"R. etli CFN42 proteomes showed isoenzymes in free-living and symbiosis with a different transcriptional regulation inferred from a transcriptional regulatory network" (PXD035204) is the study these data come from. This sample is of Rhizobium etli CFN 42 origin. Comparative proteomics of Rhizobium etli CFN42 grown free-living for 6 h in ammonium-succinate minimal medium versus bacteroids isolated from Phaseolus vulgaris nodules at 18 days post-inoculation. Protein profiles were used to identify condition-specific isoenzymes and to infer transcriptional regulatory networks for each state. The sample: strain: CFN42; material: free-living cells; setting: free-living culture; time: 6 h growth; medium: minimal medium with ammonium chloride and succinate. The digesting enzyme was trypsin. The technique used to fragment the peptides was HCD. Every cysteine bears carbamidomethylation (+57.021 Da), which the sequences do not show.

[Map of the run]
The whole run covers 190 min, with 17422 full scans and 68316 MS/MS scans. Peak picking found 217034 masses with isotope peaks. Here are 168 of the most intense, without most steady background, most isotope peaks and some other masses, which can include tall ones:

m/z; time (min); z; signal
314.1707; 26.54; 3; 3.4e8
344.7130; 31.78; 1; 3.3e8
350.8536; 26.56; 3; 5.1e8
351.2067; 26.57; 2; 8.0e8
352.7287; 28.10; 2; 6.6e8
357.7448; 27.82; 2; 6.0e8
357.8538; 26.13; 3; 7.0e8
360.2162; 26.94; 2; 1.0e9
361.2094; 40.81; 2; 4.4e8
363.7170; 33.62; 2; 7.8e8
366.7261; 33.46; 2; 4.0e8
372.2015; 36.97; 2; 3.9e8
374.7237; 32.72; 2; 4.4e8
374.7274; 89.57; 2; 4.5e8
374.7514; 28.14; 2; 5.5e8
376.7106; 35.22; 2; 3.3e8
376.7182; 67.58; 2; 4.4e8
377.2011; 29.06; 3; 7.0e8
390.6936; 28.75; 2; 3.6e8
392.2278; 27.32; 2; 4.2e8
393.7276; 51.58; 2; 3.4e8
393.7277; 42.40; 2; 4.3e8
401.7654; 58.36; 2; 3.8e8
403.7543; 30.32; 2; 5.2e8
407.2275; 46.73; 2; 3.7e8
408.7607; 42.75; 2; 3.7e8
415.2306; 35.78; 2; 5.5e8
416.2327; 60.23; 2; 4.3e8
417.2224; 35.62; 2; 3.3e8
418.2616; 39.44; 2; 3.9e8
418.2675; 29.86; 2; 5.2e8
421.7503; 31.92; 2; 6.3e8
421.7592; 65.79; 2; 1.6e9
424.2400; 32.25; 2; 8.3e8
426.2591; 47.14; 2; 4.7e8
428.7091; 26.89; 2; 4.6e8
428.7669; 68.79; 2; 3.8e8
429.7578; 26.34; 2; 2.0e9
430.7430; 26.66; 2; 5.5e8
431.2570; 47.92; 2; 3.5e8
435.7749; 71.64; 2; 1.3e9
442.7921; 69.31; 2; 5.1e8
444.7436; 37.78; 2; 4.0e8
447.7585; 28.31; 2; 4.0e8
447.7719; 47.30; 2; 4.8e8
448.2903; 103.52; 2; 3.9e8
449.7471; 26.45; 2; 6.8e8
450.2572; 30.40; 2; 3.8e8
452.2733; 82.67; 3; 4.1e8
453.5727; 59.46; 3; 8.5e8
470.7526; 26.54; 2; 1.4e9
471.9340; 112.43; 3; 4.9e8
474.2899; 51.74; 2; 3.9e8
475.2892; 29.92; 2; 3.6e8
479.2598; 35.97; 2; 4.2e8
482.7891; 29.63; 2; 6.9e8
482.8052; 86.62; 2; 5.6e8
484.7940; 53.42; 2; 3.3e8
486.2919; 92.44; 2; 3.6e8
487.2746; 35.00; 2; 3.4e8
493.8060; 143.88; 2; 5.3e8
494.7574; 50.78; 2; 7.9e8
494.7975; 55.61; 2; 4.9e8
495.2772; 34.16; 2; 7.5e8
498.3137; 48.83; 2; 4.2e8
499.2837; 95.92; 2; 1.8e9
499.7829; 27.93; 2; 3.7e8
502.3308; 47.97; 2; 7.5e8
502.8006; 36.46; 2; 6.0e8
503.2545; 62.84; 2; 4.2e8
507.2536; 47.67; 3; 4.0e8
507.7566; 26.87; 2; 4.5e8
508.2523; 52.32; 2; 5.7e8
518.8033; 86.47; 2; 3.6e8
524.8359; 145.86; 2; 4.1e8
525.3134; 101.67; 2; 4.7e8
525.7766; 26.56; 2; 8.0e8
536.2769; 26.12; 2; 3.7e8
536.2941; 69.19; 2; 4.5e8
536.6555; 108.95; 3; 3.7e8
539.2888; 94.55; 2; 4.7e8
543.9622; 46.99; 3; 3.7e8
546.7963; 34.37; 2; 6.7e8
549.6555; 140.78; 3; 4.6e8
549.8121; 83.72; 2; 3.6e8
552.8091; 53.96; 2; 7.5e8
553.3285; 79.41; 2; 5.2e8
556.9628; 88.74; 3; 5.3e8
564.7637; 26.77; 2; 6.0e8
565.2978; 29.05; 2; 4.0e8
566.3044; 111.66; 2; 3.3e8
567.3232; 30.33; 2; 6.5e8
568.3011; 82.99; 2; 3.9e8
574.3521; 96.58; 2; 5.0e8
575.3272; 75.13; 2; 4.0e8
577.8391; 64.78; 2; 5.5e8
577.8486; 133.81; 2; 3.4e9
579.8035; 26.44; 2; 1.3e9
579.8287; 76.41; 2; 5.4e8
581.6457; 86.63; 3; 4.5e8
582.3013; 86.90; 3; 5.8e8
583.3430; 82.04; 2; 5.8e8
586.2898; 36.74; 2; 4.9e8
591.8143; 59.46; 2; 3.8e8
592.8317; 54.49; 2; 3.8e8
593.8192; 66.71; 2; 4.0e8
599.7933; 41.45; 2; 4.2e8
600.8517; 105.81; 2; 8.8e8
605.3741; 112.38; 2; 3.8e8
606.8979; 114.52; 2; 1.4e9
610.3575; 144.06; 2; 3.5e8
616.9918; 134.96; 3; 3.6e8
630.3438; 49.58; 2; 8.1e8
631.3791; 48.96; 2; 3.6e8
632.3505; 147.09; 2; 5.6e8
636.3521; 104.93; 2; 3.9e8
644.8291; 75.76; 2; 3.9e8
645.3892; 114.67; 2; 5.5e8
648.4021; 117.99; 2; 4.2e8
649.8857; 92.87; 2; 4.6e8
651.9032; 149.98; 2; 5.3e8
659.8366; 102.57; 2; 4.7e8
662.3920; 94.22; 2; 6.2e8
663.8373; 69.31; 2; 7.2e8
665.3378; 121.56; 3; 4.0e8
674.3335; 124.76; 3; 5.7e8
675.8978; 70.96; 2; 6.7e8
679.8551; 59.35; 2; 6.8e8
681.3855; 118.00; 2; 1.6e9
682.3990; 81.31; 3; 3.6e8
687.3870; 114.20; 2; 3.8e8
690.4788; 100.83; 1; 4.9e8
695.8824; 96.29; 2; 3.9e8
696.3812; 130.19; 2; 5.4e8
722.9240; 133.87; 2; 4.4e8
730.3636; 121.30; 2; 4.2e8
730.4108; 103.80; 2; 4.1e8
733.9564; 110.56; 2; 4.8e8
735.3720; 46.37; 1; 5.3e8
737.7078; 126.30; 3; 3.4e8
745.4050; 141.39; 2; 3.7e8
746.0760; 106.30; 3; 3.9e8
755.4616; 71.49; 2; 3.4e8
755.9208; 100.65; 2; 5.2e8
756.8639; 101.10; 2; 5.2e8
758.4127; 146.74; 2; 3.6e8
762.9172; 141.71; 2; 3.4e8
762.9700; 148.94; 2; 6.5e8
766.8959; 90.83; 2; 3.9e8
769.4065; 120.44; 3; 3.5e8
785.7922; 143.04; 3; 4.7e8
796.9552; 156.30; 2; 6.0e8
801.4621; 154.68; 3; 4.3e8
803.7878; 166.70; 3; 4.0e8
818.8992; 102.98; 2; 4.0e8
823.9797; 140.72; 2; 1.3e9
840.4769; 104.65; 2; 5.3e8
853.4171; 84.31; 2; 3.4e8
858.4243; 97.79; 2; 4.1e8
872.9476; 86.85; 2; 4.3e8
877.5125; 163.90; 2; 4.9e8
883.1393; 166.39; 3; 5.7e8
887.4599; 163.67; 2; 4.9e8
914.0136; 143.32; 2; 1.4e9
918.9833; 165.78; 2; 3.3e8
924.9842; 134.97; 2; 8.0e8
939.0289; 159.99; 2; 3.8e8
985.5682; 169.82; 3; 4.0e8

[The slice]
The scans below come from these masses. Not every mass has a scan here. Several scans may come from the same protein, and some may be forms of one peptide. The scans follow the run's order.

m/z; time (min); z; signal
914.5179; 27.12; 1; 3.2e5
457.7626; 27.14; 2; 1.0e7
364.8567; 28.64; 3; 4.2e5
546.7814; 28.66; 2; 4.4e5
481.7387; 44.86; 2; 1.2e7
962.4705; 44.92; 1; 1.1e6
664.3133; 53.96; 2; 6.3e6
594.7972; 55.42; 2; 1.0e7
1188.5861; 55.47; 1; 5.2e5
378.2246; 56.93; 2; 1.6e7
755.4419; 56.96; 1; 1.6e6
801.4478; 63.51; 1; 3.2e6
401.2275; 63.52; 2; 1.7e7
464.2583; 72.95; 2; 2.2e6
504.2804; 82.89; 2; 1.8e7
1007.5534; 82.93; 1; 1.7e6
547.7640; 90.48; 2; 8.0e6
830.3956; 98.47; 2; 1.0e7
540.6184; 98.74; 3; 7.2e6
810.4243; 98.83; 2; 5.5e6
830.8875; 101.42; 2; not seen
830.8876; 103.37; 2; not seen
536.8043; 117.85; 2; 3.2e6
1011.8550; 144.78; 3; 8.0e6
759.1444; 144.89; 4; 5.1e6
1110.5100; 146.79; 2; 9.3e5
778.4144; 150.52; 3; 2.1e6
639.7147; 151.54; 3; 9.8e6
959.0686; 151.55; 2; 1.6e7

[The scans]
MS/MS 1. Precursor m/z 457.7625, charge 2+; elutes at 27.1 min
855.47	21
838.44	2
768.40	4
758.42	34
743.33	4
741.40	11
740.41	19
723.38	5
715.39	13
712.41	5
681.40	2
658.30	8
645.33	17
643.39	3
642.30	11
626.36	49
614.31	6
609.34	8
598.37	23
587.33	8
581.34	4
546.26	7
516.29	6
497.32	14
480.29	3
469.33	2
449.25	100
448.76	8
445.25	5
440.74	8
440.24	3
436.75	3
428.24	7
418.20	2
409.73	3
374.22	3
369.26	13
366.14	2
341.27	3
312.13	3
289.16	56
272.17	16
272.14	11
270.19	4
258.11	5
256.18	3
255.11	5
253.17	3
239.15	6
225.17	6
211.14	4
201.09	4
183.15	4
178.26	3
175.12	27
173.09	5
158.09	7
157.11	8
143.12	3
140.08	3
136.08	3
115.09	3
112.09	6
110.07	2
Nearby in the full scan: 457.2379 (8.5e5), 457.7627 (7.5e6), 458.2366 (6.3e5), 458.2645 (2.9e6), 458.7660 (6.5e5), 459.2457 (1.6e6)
Potential peptides: {"RLVQENR": "firm"}
Protein: Delta-aminolevulinic acid dehydratase (hemB, Q2KA29)
Peak labels: 175.12: y1 | 289.16: y2 | 418.20: y3 | 546.26: y4 | 645.33: y5 | 758.42: y6 | 270.19: b2 | 369.26: b3 | 497.32: b4 | 626.36: b5 | 740.41: b6 | 157.11: y1-H2O | 158.09: y1-NH3 | 272.14: y2-NH3 | 741.40: y6-NH3 | 253.17: b2-NH3 | 480.29: b4-NH3 | 609.34: b5-NH3 | 723.38: b6-NH3 | 341.27: a3 | 469.33: a4 | 598.37: a5 | 712.41: a6 | 448.76: parent-H2O^2 | 449.25: parent-NH3^2 | 258.11: internal QE | 112.09: imm(R-NH3)

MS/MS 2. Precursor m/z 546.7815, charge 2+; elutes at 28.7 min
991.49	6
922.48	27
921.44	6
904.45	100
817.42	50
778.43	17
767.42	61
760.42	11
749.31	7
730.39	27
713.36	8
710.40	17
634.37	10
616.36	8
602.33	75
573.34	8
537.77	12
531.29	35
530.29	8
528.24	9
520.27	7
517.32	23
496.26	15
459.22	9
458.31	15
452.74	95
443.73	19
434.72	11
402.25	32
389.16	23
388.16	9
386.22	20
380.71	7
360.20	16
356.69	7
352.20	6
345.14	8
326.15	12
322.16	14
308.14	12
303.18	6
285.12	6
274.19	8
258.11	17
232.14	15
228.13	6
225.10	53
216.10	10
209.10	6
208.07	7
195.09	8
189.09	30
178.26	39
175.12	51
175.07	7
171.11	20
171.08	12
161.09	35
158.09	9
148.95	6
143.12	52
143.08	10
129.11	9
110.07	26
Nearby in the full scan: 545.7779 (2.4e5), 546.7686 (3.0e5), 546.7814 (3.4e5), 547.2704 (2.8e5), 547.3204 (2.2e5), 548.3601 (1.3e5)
Potential peptides: {"TSHGHDGILR": "firm"}
Protein: Delta-aminolevulinic acid dehydratase (hemB, Q2KA29)
Peak labels: 175.12: y1 | 458.31: y4 | 573.34: y5 | 710.40: y6 | 767.42: y7 | 452.74: y8^2 | 496.26: y9^2 | 189.09: b2 | 326.15: b3 | 158.09: y1-NH3 | 171.08: b2-H2O | 308.14: b3-H2O | 161.09: a2 | 537.77: parent-H2O^2 | 110.07: imm(H)

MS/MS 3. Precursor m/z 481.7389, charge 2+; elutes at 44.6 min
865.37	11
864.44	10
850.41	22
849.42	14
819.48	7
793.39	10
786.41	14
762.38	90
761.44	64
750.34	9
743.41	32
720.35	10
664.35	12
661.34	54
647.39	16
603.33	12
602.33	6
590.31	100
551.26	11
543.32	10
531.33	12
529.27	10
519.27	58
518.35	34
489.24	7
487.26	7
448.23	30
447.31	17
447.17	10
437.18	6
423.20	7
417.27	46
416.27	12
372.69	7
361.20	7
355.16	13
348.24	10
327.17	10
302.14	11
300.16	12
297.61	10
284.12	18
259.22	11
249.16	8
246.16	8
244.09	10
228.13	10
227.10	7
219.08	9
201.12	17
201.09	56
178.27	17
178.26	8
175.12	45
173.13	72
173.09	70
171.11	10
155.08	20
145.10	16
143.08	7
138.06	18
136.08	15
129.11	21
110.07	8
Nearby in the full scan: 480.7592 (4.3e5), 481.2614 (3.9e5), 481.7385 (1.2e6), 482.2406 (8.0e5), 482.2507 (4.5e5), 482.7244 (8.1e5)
Potential peptides: {"AETAAASWR": "firm"}
Protein: Histidinol dehydrogenase (hisD, Q2KCN8)
Peak labels: 175.12: y1 | 361.20: y2 | 448.23: y3 | 519.27: y4 | 590.31: y5 | 661.34: y6 | 762.38: y7 | 201.09: b2 | 302.14: b3 | 372.69: y7-H2O^2 | 284.12: b3-H2O | 355.16: b4-H2O | 173.09: a2 | 143.08: internal AA

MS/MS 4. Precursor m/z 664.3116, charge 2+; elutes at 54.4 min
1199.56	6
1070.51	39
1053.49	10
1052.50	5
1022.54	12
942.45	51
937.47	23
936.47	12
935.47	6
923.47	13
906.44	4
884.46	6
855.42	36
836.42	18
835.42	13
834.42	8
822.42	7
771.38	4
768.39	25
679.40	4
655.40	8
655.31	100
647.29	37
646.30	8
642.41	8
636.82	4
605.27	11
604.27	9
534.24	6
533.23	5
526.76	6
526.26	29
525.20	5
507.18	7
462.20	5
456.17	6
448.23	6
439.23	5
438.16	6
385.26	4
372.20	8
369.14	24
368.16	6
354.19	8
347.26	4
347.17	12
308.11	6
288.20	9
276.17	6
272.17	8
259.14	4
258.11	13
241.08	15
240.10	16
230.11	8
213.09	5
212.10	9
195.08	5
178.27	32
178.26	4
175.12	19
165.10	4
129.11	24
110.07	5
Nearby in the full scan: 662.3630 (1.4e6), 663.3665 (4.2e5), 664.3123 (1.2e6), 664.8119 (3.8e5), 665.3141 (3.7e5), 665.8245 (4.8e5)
Potential peptides: {"QEQSSLESYTR": "firm"}
Protein: diguanylate cyclase (RHE_CH02386, Q2K7M0)
Peak labels: 175.12: y1 | 276.17: y2 | 439.23: y3 | 526.26: y4 | 655.31: y5 | 768.39: y6 | 855.42: y7 | 942.45: y8 | 1070.51: y9 | 1199.56: y10 | 258.11: b2 | 259.14: y2-NH3 | 1052.50: y9-H2O | 1053.49: y9-NH3 | 526.76: y9-H2O^2 | 240.10: b2-H2O | 241.08: b2-NH3 | 368.16: b3-H2O | 369.14: b3-NH3 | 456.17: b4-NH3 | 230.11: a2

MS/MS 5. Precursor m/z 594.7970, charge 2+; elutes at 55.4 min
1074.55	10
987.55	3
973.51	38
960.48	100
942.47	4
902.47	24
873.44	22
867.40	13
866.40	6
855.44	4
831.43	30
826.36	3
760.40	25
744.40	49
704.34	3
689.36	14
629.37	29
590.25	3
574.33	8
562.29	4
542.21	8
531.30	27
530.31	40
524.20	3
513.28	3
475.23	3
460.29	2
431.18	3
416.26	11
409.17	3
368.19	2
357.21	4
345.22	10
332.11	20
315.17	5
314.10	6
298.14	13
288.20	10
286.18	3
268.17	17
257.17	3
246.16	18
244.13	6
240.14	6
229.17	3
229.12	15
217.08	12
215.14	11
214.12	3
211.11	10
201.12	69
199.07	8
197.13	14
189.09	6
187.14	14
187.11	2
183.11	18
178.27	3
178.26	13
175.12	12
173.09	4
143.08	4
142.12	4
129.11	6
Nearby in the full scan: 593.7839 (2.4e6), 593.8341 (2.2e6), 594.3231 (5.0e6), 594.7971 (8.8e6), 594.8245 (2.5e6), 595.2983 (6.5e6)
Potential peptides: {"EVSEDVNAVAR": "firm"}
Protein: Histidinol dehydrogenase (hisD, Q2KCN8)
Peak labels: 175.12: y1 | 246.16: y2 | 345.22: y3 | 416.26: y4 | 530.31: y5 | 629.37: y6 | 744.40: y7 | 873.44: y8 | 960.48: y9 | 229.12: b2 | 513.28: y5-NH3 | 855.44: y8-H2O | 942.47: y9-H2O | 211.11: b2-H2O | 298.14: b3-H2O | 542.21: b5-H2O | 826.36: b8-H2O | 201.12: a2 | 187.11: internal VS | 189.09: internal SE-CO | 199.07: internal SE-H2O | 214.12: internal VN | 217.08: internal SE | 314.10: internal SED-H2O | 332.11: internal SED | 431.18: internal VSED

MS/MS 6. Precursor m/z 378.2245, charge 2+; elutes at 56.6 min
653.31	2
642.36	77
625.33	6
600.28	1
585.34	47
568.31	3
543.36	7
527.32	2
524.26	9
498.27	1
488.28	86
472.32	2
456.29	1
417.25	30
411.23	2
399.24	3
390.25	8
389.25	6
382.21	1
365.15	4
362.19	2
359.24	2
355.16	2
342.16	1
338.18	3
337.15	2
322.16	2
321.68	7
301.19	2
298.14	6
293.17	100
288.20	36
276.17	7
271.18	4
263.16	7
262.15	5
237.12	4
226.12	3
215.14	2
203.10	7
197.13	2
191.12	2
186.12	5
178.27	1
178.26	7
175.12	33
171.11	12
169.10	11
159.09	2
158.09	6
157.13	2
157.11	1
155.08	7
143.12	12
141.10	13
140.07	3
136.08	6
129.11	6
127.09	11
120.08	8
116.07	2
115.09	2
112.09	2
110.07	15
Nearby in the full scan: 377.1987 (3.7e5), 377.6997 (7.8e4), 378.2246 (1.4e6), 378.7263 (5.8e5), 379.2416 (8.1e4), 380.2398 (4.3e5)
Potential peptides: {"LGPAELR": "firm"}
Protein: Histidinol dehydrogenase (hisD, Q2KCN8)
Peak labels: 175.12: y1 | 288.20: y2 | 417.25: y3 | 488.28: y4 | 585.34: y5 | 293.17: y5^2 | 642.36: y6 | 321.68: y6^2 | 171.11: b2 | 157.11: y1-H2O | 158.09: y1-NH3 | 271.18: y2-NH3 | 399.24: y3-H2O | 568.31: y5-NH3 | 625.33: y6-NH3 | 143.12: a2 | 127.09: internal GP-CO | 141.10: internal PA-CO | 155.08: internal GP | 169.10: internal PA | 226.12: internal GPA | 298.14: internal PAE | 355.16: internal GPAE | 411.23: internal PAEL | 112.09: imm(R-NH3)

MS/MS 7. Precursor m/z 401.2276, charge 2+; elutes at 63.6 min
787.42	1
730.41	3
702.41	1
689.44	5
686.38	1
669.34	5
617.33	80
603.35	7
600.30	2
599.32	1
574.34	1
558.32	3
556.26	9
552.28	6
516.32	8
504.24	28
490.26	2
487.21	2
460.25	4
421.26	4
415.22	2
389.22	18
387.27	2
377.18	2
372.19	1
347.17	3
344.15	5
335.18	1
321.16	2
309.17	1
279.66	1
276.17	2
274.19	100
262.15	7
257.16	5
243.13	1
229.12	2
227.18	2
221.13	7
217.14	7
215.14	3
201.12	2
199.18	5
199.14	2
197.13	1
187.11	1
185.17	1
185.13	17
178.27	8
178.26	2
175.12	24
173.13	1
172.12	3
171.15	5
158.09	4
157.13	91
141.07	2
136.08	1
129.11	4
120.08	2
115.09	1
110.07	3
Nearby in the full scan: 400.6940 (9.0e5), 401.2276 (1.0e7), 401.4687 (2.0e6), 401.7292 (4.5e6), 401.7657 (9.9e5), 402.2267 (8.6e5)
Potential peptides: {"AIIDDVR": "firm"}
Protein: Histidinol dehydrogenase (hisD, Q2KCN8)
Peak labels: 175.12: y1 | 274.19: y2 | 389.22: y3 | 504.24: y4 | 617.33: y5 | 309.17: y5^2 | 730.41: y6 | 185.13: b2 | 158.09: y1-NH3 | 257.16: y2-NH3 | 372.19: y3-NH3 | 487.21: y4-NH3 | 599.32: y5-H2O | 600.30: y5-NH3 | 157.13: a2 | 199.18: internal II-CO | 201.12: internal ID-CO | 227.18: internal II | 229.12: internal ID | 344.15: internal IDD

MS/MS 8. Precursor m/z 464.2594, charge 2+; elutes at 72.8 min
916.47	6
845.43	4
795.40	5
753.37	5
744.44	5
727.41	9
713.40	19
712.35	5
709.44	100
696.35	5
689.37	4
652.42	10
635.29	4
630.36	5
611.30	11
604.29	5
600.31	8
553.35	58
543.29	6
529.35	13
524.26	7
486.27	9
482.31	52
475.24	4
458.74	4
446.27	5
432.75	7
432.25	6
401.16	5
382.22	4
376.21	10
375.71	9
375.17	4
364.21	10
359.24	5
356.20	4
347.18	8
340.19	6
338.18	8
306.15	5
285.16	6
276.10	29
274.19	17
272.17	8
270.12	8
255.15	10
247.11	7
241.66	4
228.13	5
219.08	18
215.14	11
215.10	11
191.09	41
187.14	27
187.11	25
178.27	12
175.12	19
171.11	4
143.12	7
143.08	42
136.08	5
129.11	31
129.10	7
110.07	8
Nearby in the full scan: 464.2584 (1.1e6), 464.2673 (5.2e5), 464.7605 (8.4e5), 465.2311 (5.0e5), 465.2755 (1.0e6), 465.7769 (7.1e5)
Potential peptides: {"SMGVAPIPR": "firm"}
Protein: diguanylate cyclase (RHE_CH02386, Q2K7M0)
Peak labels: 175.12: y1 | 272.17: y2 | 482.31: y4 | 241.66: y4^2 | 553.35: y5 | 652.42: y6 | 709.44: y7 | 219.08: b2 | 276.10: b3 | 375.17: b4 | 255.15: y2-NH3 | 191.09: a2 | 347.18: a4 | 143.12: internal VA-CO | 171.11: internal VA | 228.13: internal GVA

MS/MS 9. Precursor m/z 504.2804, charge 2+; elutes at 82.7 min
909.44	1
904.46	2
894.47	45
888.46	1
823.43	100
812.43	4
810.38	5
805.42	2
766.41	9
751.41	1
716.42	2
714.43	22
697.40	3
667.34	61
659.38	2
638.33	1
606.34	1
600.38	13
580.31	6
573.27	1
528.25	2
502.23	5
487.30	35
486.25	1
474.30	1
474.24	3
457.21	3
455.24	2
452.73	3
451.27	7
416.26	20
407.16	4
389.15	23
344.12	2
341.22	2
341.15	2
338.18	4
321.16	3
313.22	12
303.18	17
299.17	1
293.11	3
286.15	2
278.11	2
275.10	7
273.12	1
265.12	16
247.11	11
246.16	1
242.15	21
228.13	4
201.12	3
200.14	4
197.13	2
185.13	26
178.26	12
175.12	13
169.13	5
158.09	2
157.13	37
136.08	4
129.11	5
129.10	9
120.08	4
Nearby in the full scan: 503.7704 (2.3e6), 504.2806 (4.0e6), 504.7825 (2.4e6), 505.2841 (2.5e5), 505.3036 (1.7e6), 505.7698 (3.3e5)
Potential peptides: {"LAGVSEIYR": "firm"}
Protein: Histidinol dehydrogenase (hisD, Q2KCN8)
Peak labels: 175.12: y1 | 338.18: y2 | 451.27: y3 | 580.31: y4 | 667.34: y5 | 766.41: y6 | 823.43: y7 | 894.47: y8 | 185.13: b2 | 242.15: b3 | 341.22: b4 | 158.09: y1-NH3 | 321.16: y2-NH3 | 805.42: y7-H2O | 157.13: a2 | 313.22: a4 | 228.13: internal AGV | 136.08: imm(Y)
Likely also present: EYNLALGAR/2 at m/z 503.77, with 246.16: y2 | 293.11: b2 | 303.18: y3 | 407.16: b3 | 416.26: y4 | 487.30: y5 | 600.38: y6 | 714.43: y7

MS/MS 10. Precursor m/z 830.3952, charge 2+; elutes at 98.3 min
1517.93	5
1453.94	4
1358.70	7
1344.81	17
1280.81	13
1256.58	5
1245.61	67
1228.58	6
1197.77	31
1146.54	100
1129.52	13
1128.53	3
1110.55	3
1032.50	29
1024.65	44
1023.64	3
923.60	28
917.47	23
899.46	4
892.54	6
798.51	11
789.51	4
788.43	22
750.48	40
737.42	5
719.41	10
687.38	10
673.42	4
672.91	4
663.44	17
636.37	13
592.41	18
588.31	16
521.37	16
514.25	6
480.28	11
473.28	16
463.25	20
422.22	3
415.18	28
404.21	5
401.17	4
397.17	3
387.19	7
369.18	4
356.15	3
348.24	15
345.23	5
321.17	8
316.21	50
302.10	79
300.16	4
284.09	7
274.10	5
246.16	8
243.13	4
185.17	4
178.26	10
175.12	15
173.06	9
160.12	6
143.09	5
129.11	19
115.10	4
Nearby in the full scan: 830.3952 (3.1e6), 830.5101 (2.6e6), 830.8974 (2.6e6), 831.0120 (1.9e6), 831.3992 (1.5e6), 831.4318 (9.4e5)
Potential peptides: {"DGEIVNDETVDQVAR": "firm"}
Protein: Delta-aminolevulinic acid dehydratase (hemB, Q2KA29)
Peak labels: 175.12: y1 | 246.16: y2 | 345.23: y3 | 473.28: y4 | 588.31: y5 | 687.38: y6 | 788.43: y7 | 917.47: y8 | 1032.50: y9 | 1146.54: y10 | 1245.61: y11 | 1358.70: y12 | 173.06: b2 | 302.10: b3 | 415.18: b4 | 514.25: b5 | 899.46: y8-H2O | 1128.53: y10-H2O | 1129.52: y10-NH3 | 1228.58: y11-NH3 | 284.09: b3-H2O | 397.17: b4-H2O | 274.10: a3 | 387.19: a4 | 243.13: internal EI | 300.16: internal GEI

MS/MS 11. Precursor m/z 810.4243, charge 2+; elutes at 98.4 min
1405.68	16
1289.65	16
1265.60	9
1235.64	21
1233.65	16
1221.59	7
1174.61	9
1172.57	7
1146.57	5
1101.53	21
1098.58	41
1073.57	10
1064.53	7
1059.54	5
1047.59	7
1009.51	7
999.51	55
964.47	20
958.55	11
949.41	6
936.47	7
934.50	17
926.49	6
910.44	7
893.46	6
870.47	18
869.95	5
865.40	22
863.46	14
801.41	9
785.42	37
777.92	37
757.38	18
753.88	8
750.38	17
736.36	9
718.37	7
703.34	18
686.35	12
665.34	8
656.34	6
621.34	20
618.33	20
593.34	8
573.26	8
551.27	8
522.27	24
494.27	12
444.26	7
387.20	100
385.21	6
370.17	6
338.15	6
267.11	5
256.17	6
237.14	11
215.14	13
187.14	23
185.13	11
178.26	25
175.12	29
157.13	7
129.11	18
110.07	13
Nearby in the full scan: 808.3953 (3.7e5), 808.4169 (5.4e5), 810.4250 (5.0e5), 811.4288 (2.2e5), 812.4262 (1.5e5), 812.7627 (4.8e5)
Potential peptides: {"IAAEHVELALADPDR": "firm"}
Protein: Histidinol dehydrogenase (hisD, Q2KCN8)
Peak labels: 175.12: y1 | 387.20: y3 | 573.26: y5 | 686.35: y6 | 757.38: y7 | 870.47: y8 | 999.51: y9 | 1098.58: y10 | 1235.64: y11 | 618.33: y11^2 | 718.37: y13^2 | 753.88: y14^2 | 185.13: b2 | 256.17: b3 | 385.21: b4 | 522.27: b5 | 621.34: b6 | 750.38: b7 | 863.46: b8 | 934.50: b9 | 1047.59: b10 | 1233.65: b12 | 370.17: y3-NH3 | 157.13: a2 | 494.27: a5 | 593.34: a6 | 801.41: parent-H2O^2 | 237.14: internal HV | 267.11: internal EH | 338.15: internal AEH | 110.07: imm(H)

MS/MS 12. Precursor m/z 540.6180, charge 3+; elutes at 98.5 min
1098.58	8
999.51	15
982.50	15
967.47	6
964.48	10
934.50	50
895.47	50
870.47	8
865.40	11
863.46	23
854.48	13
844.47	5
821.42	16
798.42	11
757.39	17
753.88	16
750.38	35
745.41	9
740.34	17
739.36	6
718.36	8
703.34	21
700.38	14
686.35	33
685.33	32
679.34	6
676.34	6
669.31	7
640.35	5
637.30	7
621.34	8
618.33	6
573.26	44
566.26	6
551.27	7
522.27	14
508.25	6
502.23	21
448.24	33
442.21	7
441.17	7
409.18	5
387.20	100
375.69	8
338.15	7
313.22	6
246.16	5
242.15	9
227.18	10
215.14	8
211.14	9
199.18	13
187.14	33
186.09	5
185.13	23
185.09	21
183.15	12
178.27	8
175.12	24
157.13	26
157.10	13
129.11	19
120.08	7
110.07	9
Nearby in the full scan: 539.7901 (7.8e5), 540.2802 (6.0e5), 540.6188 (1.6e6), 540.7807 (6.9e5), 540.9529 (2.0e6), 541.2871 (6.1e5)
The same neutral mass as scan 11, at another charge and at about the same time. The peaks in common include that scan's y6, y7, y8, y9, y10, y11^2, y13^2 and y14^2.
Potential peptides: {"IAAEHVELALADPDR": "firm"}
Protein: Histidinol dehydrogenase (hisD, Q2KCN8)
Peak labels: 175.12: y1 | 387.20: y3 | 502.23: y4 | 573.26: y5 | 686.35: y6 | 757.39: y7 | 870.47: y8 | 999.51: y9 | 1098.58: y10 | 618.33: y11^2 | 718.36: y13^2 | 753.88: y14^2 | 185.13: b2 | 522.27: b5 | 621.34: b6 | 750.38: b7 | 375.69: b7^2 | 863.46: b8 | 934.50: b9 | 157.13: a2 | 338.15: internal AEH | 409.18: internal AAEH | 110.07: imm(H)

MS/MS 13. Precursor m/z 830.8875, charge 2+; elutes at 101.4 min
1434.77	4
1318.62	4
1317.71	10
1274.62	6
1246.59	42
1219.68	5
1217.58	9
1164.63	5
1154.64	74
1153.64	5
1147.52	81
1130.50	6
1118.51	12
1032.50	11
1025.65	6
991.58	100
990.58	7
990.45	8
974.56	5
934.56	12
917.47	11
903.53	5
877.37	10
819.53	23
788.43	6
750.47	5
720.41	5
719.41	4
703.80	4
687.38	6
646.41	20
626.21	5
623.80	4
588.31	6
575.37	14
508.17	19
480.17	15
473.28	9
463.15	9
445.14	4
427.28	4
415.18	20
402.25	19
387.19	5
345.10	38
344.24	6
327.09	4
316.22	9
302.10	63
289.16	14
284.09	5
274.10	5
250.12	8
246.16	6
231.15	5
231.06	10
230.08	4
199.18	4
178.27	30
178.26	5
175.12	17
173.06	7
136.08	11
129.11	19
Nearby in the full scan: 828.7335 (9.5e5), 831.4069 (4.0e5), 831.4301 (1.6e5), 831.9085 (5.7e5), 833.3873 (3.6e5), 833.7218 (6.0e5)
Against scan 10, this peptide measures about 0.98 Da heavier. Recurring here: that scan's y1, y2, y4, y5, y6, y7, y8 and y9. Shifted by that mass: that scan's y10 to 1147.52, y11 to 1246.59.
Potential peptides: {"DGEIVN(+0.98)DETVDQVAR": "firm"}
Protein: Delta-aminolevulinic acid dehydratase (hemB, Q2KA29)
Peak labels: 175.12: y1 | 246.16: y2 | 473.28: y4 | 588.31: y5 | 687.38: y6 | 788.43: y7 | 917.47: y8 | 1032.50: y9 | 1147.52: y10 | 1246.59: y11 | 623.80: y11^2 | 173.06: b2 | 302.10: b3 | 415.18: b4 | 1130.50: y10-NH3 | 284.09: b3-H2O | 274.10: a3 | 387.19: a4

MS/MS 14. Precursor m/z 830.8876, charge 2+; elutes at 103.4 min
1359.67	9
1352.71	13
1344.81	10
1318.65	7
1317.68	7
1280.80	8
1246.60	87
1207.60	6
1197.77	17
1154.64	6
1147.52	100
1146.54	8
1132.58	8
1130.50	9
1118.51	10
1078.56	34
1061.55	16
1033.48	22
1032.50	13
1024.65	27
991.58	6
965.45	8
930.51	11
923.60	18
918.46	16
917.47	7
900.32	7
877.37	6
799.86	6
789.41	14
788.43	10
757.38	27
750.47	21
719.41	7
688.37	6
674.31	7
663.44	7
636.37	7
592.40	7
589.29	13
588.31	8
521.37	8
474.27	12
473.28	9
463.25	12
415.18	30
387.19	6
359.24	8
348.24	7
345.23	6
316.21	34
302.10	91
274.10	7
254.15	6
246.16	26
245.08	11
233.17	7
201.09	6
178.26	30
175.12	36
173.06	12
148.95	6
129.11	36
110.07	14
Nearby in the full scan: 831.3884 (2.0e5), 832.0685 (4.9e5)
The same precursor as scan 13, but 2 min later. A modification may sit on another residue here, which would move the fragments between the two sites. The peaks in common include that scan's b2, b3, b4, y1, y2, y10 and y11.
Potential peptides: {"DGEIVNDETVDQ(+0.98)VAR": "good"}
Protein: Delta-aminolevulinic acid dehydratase (hemB, Q2KA29)
Peak labels: 175.12: y1 | 246.16: y2 | 345.23: y3 | 474.27: y4 | 589.29: y5 | 688.37: y6 | 789.41: y7 | 918.46: y8 | 1033.48: y9 | 1147.52: y10 | 1246.60: y11 | 1359.67: y12 | 173.06: b2 | 302.10: b3 | 415.18: b4 | 1130.50: y10-NH3 | 274.10: a3 | 387.19: a4 | 245.08: internal DE

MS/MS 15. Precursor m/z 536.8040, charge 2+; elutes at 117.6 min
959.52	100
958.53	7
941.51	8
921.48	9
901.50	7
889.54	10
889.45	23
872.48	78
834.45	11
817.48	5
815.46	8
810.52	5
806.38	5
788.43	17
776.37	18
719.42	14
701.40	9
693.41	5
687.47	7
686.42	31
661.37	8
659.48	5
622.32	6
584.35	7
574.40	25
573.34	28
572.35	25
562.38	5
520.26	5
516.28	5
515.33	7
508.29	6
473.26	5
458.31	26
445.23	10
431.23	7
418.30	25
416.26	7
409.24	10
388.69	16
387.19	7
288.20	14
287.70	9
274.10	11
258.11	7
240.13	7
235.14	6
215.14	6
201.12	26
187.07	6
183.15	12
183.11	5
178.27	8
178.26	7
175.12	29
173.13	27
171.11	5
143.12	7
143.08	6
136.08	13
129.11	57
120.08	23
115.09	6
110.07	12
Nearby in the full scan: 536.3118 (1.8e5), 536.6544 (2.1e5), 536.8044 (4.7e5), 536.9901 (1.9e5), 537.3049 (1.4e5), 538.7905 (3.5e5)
Potential peptides: {"ISGELDGLLR": "firm"}
Protein: diguanylate cyclase (RHE_CH02386, Q2K7M0)
Peak labels: 175.12: y1 | 288.20: y2 | 458.31: y4 | 573.34: y5 | 686.42: y6 | 815.46: y7 | 872.48: y8 | 959.52: y9 | 201.12: b2 | 387.19: b4 | 941.51: y9-H2O | 183.11: b2-H2O | 240.13: b3-H2O | 173.13: a2 | 143.12: internal GL-CO | 171.11: internal GL | 187.07: internal GE | 274.10: internal SGE

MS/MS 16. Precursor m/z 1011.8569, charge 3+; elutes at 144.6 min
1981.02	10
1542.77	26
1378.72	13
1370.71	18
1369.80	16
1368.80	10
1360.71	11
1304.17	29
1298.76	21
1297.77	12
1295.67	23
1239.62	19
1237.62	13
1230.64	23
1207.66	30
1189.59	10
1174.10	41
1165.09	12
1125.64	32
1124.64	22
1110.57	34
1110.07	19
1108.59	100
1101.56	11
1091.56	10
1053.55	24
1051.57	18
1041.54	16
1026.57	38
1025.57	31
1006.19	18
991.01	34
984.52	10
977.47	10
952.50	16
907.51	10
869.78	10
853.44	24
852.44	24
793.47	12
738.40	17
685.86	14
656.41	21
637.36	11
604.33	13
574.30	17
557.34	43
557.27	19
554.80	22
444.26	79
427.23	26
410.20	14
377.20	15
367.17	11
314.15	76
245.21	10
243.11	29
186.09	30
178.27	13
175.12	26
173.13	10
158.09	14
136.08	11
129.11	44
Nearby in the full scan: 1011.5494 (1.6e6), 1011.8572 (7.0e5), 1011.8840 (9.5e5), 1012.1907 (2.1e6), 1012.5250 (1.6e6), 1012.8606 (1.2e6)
Potential peptides: {"NAGAIFIGAHTPEVIGDYVGGSNHVLPTAR": "firm"}
Protein: Histidinol dehydrogenase (hisD, Q2KCN8)
Peak labels: 175.12: y1 | 444.26: y4 | 557.34: y5 | 656.41: y6 | 793.47: y7 | 907.51: y8 | 1051.57: y10 | 1108.59: y11 | 554.80: y11^2 | 1207.66: y12 | 604.33: y12^2 | 1370.71: y13 | 685.86: y13^2 | 1542.77: y15 | 1981.02: y19 | 991.01: y19^2 | 1041.54: y20^2 | 1110.07: y21^2 | 1174.10: y23^2 | 1230.64: y24^2 | 1304.17: y25^2 | 1360.71: y26^2 | 186.09: b2 | 243.11: b3 | 314.15: b4 | 427.23: b5 | 574.30: b6 | 952.50: b10 | 1053.55: b11 | 1378.72: b14 | 1189.59: b24^2 | 1295.67: b26^2 | 1091.56: y11-NH3 | 1101.56: y21-NH3^2 | 1165.09: y23-H2O^2 | 410.20: b5-NH3 | 557.27: b6-NH3 | 158.09: a2 | 1006.19: parent-NH3^3 | 367.17: internal GAHT | 136.08: imm(Y) | 1110.57: y21^2+i

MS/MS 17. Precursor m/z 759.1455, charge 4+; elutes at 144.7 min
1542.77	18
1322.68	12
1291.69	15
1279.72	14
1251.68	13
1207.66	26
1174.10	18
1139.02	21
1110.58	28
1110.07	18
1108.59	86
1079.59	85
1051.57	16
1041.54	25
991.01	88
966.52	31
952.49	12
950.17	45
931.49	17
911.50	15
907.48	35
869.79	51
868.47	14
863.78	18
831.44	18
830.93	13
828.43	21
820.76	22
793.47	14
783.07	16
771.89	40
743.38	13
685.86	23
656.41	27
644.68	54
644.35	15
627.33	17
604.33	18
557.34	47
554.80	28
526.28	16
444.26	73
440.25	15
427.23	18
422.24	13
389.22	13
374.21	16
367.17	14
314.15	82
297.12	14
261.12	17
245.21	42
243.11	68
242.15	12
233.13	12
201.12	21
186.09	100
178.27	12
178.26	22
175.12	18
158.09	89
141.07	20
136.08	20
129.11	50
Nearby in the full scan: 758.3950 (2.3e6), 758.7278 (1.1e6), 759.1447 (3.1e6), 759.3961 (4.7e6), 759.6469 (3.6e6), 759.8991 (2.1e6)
Same neutral mass as scan 16, at another charge and at about the same time. The peaks in common include scan 16's y12, y12^2, y13^2, y15, y19^2, y20^2, y21^2 and y23^2.
Potential peptides: {"NAGAIFIGAHTPEVIGDYVGGSNHVLPTAR": "firm"}
Protein: Histidinol dehydrogenase (hisD, Q2KCN8)
Peak labels: 175.12: y1 | 444.26: y4 | 557.34: y5 | 656.41: y6 | 793.47: y7 | 1051.57: y10 | 526.28: y10^2 | 1108.59: y11 | 554.80: y11^2 | 1207.66: y12 | 604.33: y12^2 | 685.86: y13^2 | 743.38: y14^2 | 1542.77: y15 | 771.89: y15^2 | 828.43: y16^2 | 991.01: y19^2 | 1041.54: y20^2 | 1110.07: y21^2 | 1174.10: y23^2 | 783.07: y23^3 | 820.76: y24^3 | 869.79: y25^3 | 907.48: y26^3 | 950.17: y28^3 | 186.09: b2 | 243.11: b3 | 314.15: b4 | 427.23: b5 | 297.12: b4-NH3 | 158.09: a2 | 242.15: internal GAI | 367.17: internal GAHT | 389.22: internal GAIF | 136.08: imm(Y) | 1110.58: y21^2+i

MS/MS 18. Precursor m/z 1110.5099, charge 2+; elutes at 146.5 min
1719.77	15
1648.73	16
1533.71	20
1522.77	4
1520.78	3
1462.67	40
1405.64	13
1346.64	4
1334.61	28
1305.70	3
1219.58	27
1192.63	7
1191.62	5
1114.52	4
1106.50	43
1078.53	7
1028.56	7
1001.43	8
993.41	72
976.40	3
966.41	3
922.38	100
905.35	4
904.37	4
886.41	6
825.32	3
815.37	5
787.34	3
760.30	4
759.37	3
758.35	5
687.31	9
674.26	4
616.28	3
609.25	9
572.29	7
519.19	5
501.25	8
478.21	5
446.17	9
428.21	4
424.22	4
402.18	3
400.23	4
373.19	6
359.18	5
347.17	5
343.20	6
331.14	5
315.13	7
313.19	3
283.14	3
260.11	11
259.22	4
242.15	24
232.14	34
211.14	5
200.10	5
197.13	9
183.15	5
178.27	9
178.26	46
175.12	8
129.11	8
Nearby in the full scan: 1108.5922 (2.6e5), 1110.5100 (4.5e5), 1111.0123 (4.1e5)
Potential peptides: {"AAVMQADAGADIIAPSEMMDGR": "firm"}
Protein: Delta-aminolevulinic acid dehydratase (hemB, Q2KA29)
Peak labels: 175.12: y1 | 232.14: y2 | 347.17: y3 | 478.21: y4 | 609.25: y5 | 825.32: y7 | 922.38: y8 | 993.41: y9 | 1106.50: y10 | 1219.58: y11 | 1334.61: y12 | 1405.64: y13 | 1462.67: y14 | 1533.71: y15 | 1648.73: y16 | 1719.77: y17 | 242.15: b3 | 373.19: b4 | 501.25: b5 | 572.29: b6 | 687.31: b7 | 758.35: b8 | 815.37: b9 | 886.41: b10 | 1001.43: b11 | 1114.52: b12 | 904.37: y8-H2O | 905.35: y8-NH3 | 976.40: y9-NH3 | 200.10: internal QA | 260.11: internal MQ | 315.13: internal QAD | 331.14: internal MQA | 359.18: internal VMQ | 446.17: internal MQAD

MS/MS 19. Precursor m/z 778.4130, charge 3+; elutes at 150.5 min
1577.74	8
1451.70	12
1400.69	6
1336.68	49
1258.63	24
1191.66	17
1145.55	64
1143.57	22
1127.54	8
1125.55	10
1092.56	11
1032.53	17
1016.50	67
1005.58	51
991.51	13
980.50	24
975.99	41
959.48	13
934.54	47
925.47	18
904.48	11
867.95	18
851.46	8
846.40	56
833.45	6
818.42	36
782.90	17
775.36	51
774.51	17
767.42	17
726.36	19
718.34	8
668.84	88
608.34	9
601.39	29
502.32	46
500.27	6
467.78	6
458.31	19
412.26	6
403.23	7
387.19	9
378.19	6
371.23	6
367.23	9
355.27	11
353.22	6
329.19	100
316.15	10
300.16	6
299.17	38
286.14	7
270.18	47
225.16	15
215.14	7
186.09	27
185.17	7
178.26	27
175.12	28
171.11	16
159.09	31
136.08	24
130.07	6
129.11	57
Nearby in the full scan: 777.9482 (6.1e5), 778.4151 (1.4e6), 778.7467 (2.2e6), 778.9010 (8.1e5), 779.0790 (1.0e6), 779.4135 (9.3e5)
Against scan 2, this peptide measures about 1240.67 Da heavier. The peaks in common include that scan's y1, y4 and y7.
Potential peptides: {"IGVITDVALDPFTSHGHDGILR": "firm"}
Protein: Delta-aminolevulinic acid dehydratase (hemB, Q2KA29)
Peak labels: 175.12: y1 | 458.31: y4 | 767.42: y7 | 904.48: y8 | 991.51: y9 | 1092.56: y10 | 1336.68: y12 | 668.84: y12^2 | 1451.70: y13 | 726.36: y13^2 | 782.90: y14^2 | 818.42: y15^2 | 867.95: y16^2 | 925.47: y17^2 | 975.99: y18^2 | 1032.53: y19^2 | 171.11: b2 | 270.18: b3 | 286.14: internal DVA | 300.16: internal ALD | 316.15: internal TDV | 371.23: internal GVIT | 387.19: internal TDVA

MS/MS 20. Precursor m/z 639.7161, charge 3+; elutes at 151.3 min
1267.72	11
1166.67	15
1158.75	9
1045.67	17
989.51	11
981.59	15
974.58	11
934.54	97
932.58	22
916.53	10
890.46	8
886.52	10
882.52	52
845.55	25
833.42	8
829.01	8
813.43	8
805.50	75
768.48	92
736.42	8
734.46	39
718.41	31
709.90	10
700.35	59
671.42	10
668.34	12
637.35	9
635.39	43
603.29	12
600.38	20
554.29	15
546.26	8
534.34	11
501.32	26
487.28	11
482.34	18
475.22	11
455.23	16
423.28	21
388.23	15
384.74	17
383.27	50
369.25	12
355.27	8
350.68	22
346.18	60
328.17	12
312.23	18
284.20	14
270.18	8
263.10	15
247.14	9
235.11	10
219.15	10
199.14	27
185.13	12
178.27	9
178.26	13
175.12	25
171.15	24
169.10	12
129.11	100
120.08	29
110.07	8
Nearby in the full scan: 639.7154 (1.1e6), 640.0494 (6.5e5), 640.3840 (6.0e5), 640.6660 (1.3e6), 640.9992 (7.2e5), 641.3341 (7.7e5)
Potential peptides: {"VVIAVPATGGAVNPAVLAAAR": "firm"}
Protein: Histidinol dehydrogenase (hisD, Q2KCN8)
Peak labels: 175.12: y1 | 388.23: y4 | 501.32: y5 | 600.38: y6 | 671.42: y7 | 768.48: y8 | 384.74: y8^2 | 882.52: y9 | 981.59: y10 | 1166.67: y13 | 1267.72: y14 | 718.41: y16^2 | 199.14: b2 | 312.23: b3 | 383.27: b4 | 482.34: b5 | 171.15: a2 | 355.27: a4 | 284.20: internal VIA | 455.23: internal PATGGA

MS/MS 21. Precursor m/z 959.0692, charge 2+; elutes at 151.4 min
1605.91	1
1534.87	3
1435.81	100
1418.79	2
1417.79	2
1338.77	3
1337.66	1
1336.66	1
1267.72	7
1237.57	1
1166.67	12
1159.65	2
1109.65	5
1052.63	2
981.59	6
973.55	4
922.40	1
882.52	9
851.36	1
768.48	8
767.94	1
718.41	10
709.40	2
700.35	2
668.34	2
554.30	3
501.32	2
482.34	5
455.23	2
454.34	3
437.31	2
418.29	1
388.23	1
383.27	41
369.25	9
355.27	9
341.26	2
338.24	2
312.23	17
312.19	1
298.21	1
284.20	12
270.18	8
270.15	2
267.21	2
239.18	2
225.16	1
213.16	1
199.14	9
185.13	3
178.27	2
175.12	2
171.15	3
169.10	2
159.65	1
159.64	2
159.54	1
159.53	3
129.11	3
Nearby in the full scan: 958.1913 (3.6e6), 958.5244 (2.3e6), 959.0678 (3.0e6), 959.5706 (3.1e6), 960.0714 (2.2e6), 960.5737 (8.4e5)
Same neutral mass as scan 20, at another charge and at about the same time. Recurring here: scan 20's y4, y5, y8, y9, y10, y13, y14 and y16^2.
Potential peptides: {"VVIAVPATGGAVNPAVLAAAR": "firm"}
Protein: Histidinol dehydrogenase (hisD, Q2KCN8)
Peak labels: 175.12: y1 | 388.23: y4 | 501.32: y5 | 768.48: y8 | 882.52: y9 | 981.59: y10 | 1052.63: y11 | 1109.65: y12 | 1166.67: y13 | 1267.72: y14 | 1435.81: y16 | 718.41: y16^2 | 1534.87: y17 | 767.94: y17^2 | 1605.91: y18 | 199.14: b2 | 312.23: b3 | 383.27: b4 | 482.34: b5 | 1417.79: y16-H2O | 1418.79: y16-NH3 | 709.40: y16-H2O^2 | 171.15: a2 | 355.27: a4 | 454.34: a5 | 169.10: internal PA | 185.13: internal IA | 213.16: internal VI | 270.15: internal PAT | 284.20: internal VIA | 455.23: internal PATGGA

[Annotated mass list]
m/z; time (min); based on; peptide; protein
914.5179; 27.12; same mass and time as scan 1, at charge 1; RLVQENR; hemB
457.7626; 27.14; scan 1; RLVQENR; hemB
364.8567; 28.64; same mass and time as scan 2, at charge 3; TSHGHDGILR; hemB
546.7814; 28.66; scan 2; TSHGHDGILR; hemB
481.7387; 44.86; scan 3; AETAAASWR; hisD
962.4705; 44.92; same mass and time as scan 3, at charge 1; AETAAASWR; hisD
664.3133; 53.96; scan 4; QEQSSLESYTR; diguanylate cyclase (Q2K7M0)
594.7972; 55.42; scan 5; EVSEDVNAVAR; hisD
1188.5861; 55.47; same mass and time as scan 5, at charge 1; EVSEDVNAVAR; hisD
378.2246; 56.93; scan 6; LGPAELR; hisD
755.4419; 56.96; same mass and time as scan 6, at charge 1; LGPAELR; hisD
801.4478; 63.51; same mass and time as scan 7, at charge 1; AIIDDVR; hisD
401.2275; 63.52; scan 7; AIIDDVR; hisD
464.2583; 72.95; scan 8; SMGVAPIPR; diguanylate cyclase (Q2K7M0)
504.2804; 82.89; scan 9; LAGVSEIYR; hisD
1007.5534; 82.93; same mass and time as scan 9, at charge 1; LAGVSEIYR; hisD
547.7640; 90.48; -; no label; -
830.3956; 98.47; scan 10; DGEIVNDETVDQVAR; hemB
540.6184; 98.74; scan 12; IAAEHVELALADPDR; hisD
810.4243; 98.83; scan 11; IAAEHVELALADPDR; hisD
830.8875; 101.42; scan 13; DGEIVN(+0.98)DETVDQVAR; hemB
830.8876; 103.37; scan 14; DGEIVNDETVDQ(+0.98)VAR; hemB
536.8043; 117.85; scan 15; ISGELDGLLR; diguanylate cyclase (Q2K7M0)
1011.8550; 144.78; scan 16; NAGAIFIGAHTPEVIGDYVGGSNHVLPTAR; hisD
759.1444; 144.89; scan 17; NAGAIFIGAHTPEVIGDYVGGSNHVLPTAR; hisD
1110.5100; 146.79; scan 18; AAVMQADAGADIIAPSEMMDGR; hemB
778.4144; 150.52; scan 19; IGVITDVALDPFTSHGHDGILR; hemB
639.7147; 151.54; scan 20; VVIAVPATGGAVNPAVLAAAR; hisD
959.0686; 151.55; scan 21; VVIAVPATGGAVNPAVLAAAR; hisD

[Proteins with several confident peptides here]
- Scans 1, 2, 10, 13, 14, 18 and 19: 5 peptides of Delta-aminolevulinic acid dehydratase (hemB, Q2KA29). These scans cover residues 28-34 and 124-182 of its 337 residues.
- Scans 3, 5, 6, 7, 9, 11, 12, 16, 17, 20 and 21: 8 peptides of Histidinol dehydrogenase (hisD, Q2KCN8). These scans cover residues 25-42, 157-186, 295-303, 324-338, 345-374 and 396-402 of its 431 residues.
- Scans 4, 8 and 15: 3 peptides of diguanylate cyclase (RHE_CH02386, Q2K7M0). These scans cover residues 24-32, 87-96 and 100-110 of its 355 residues.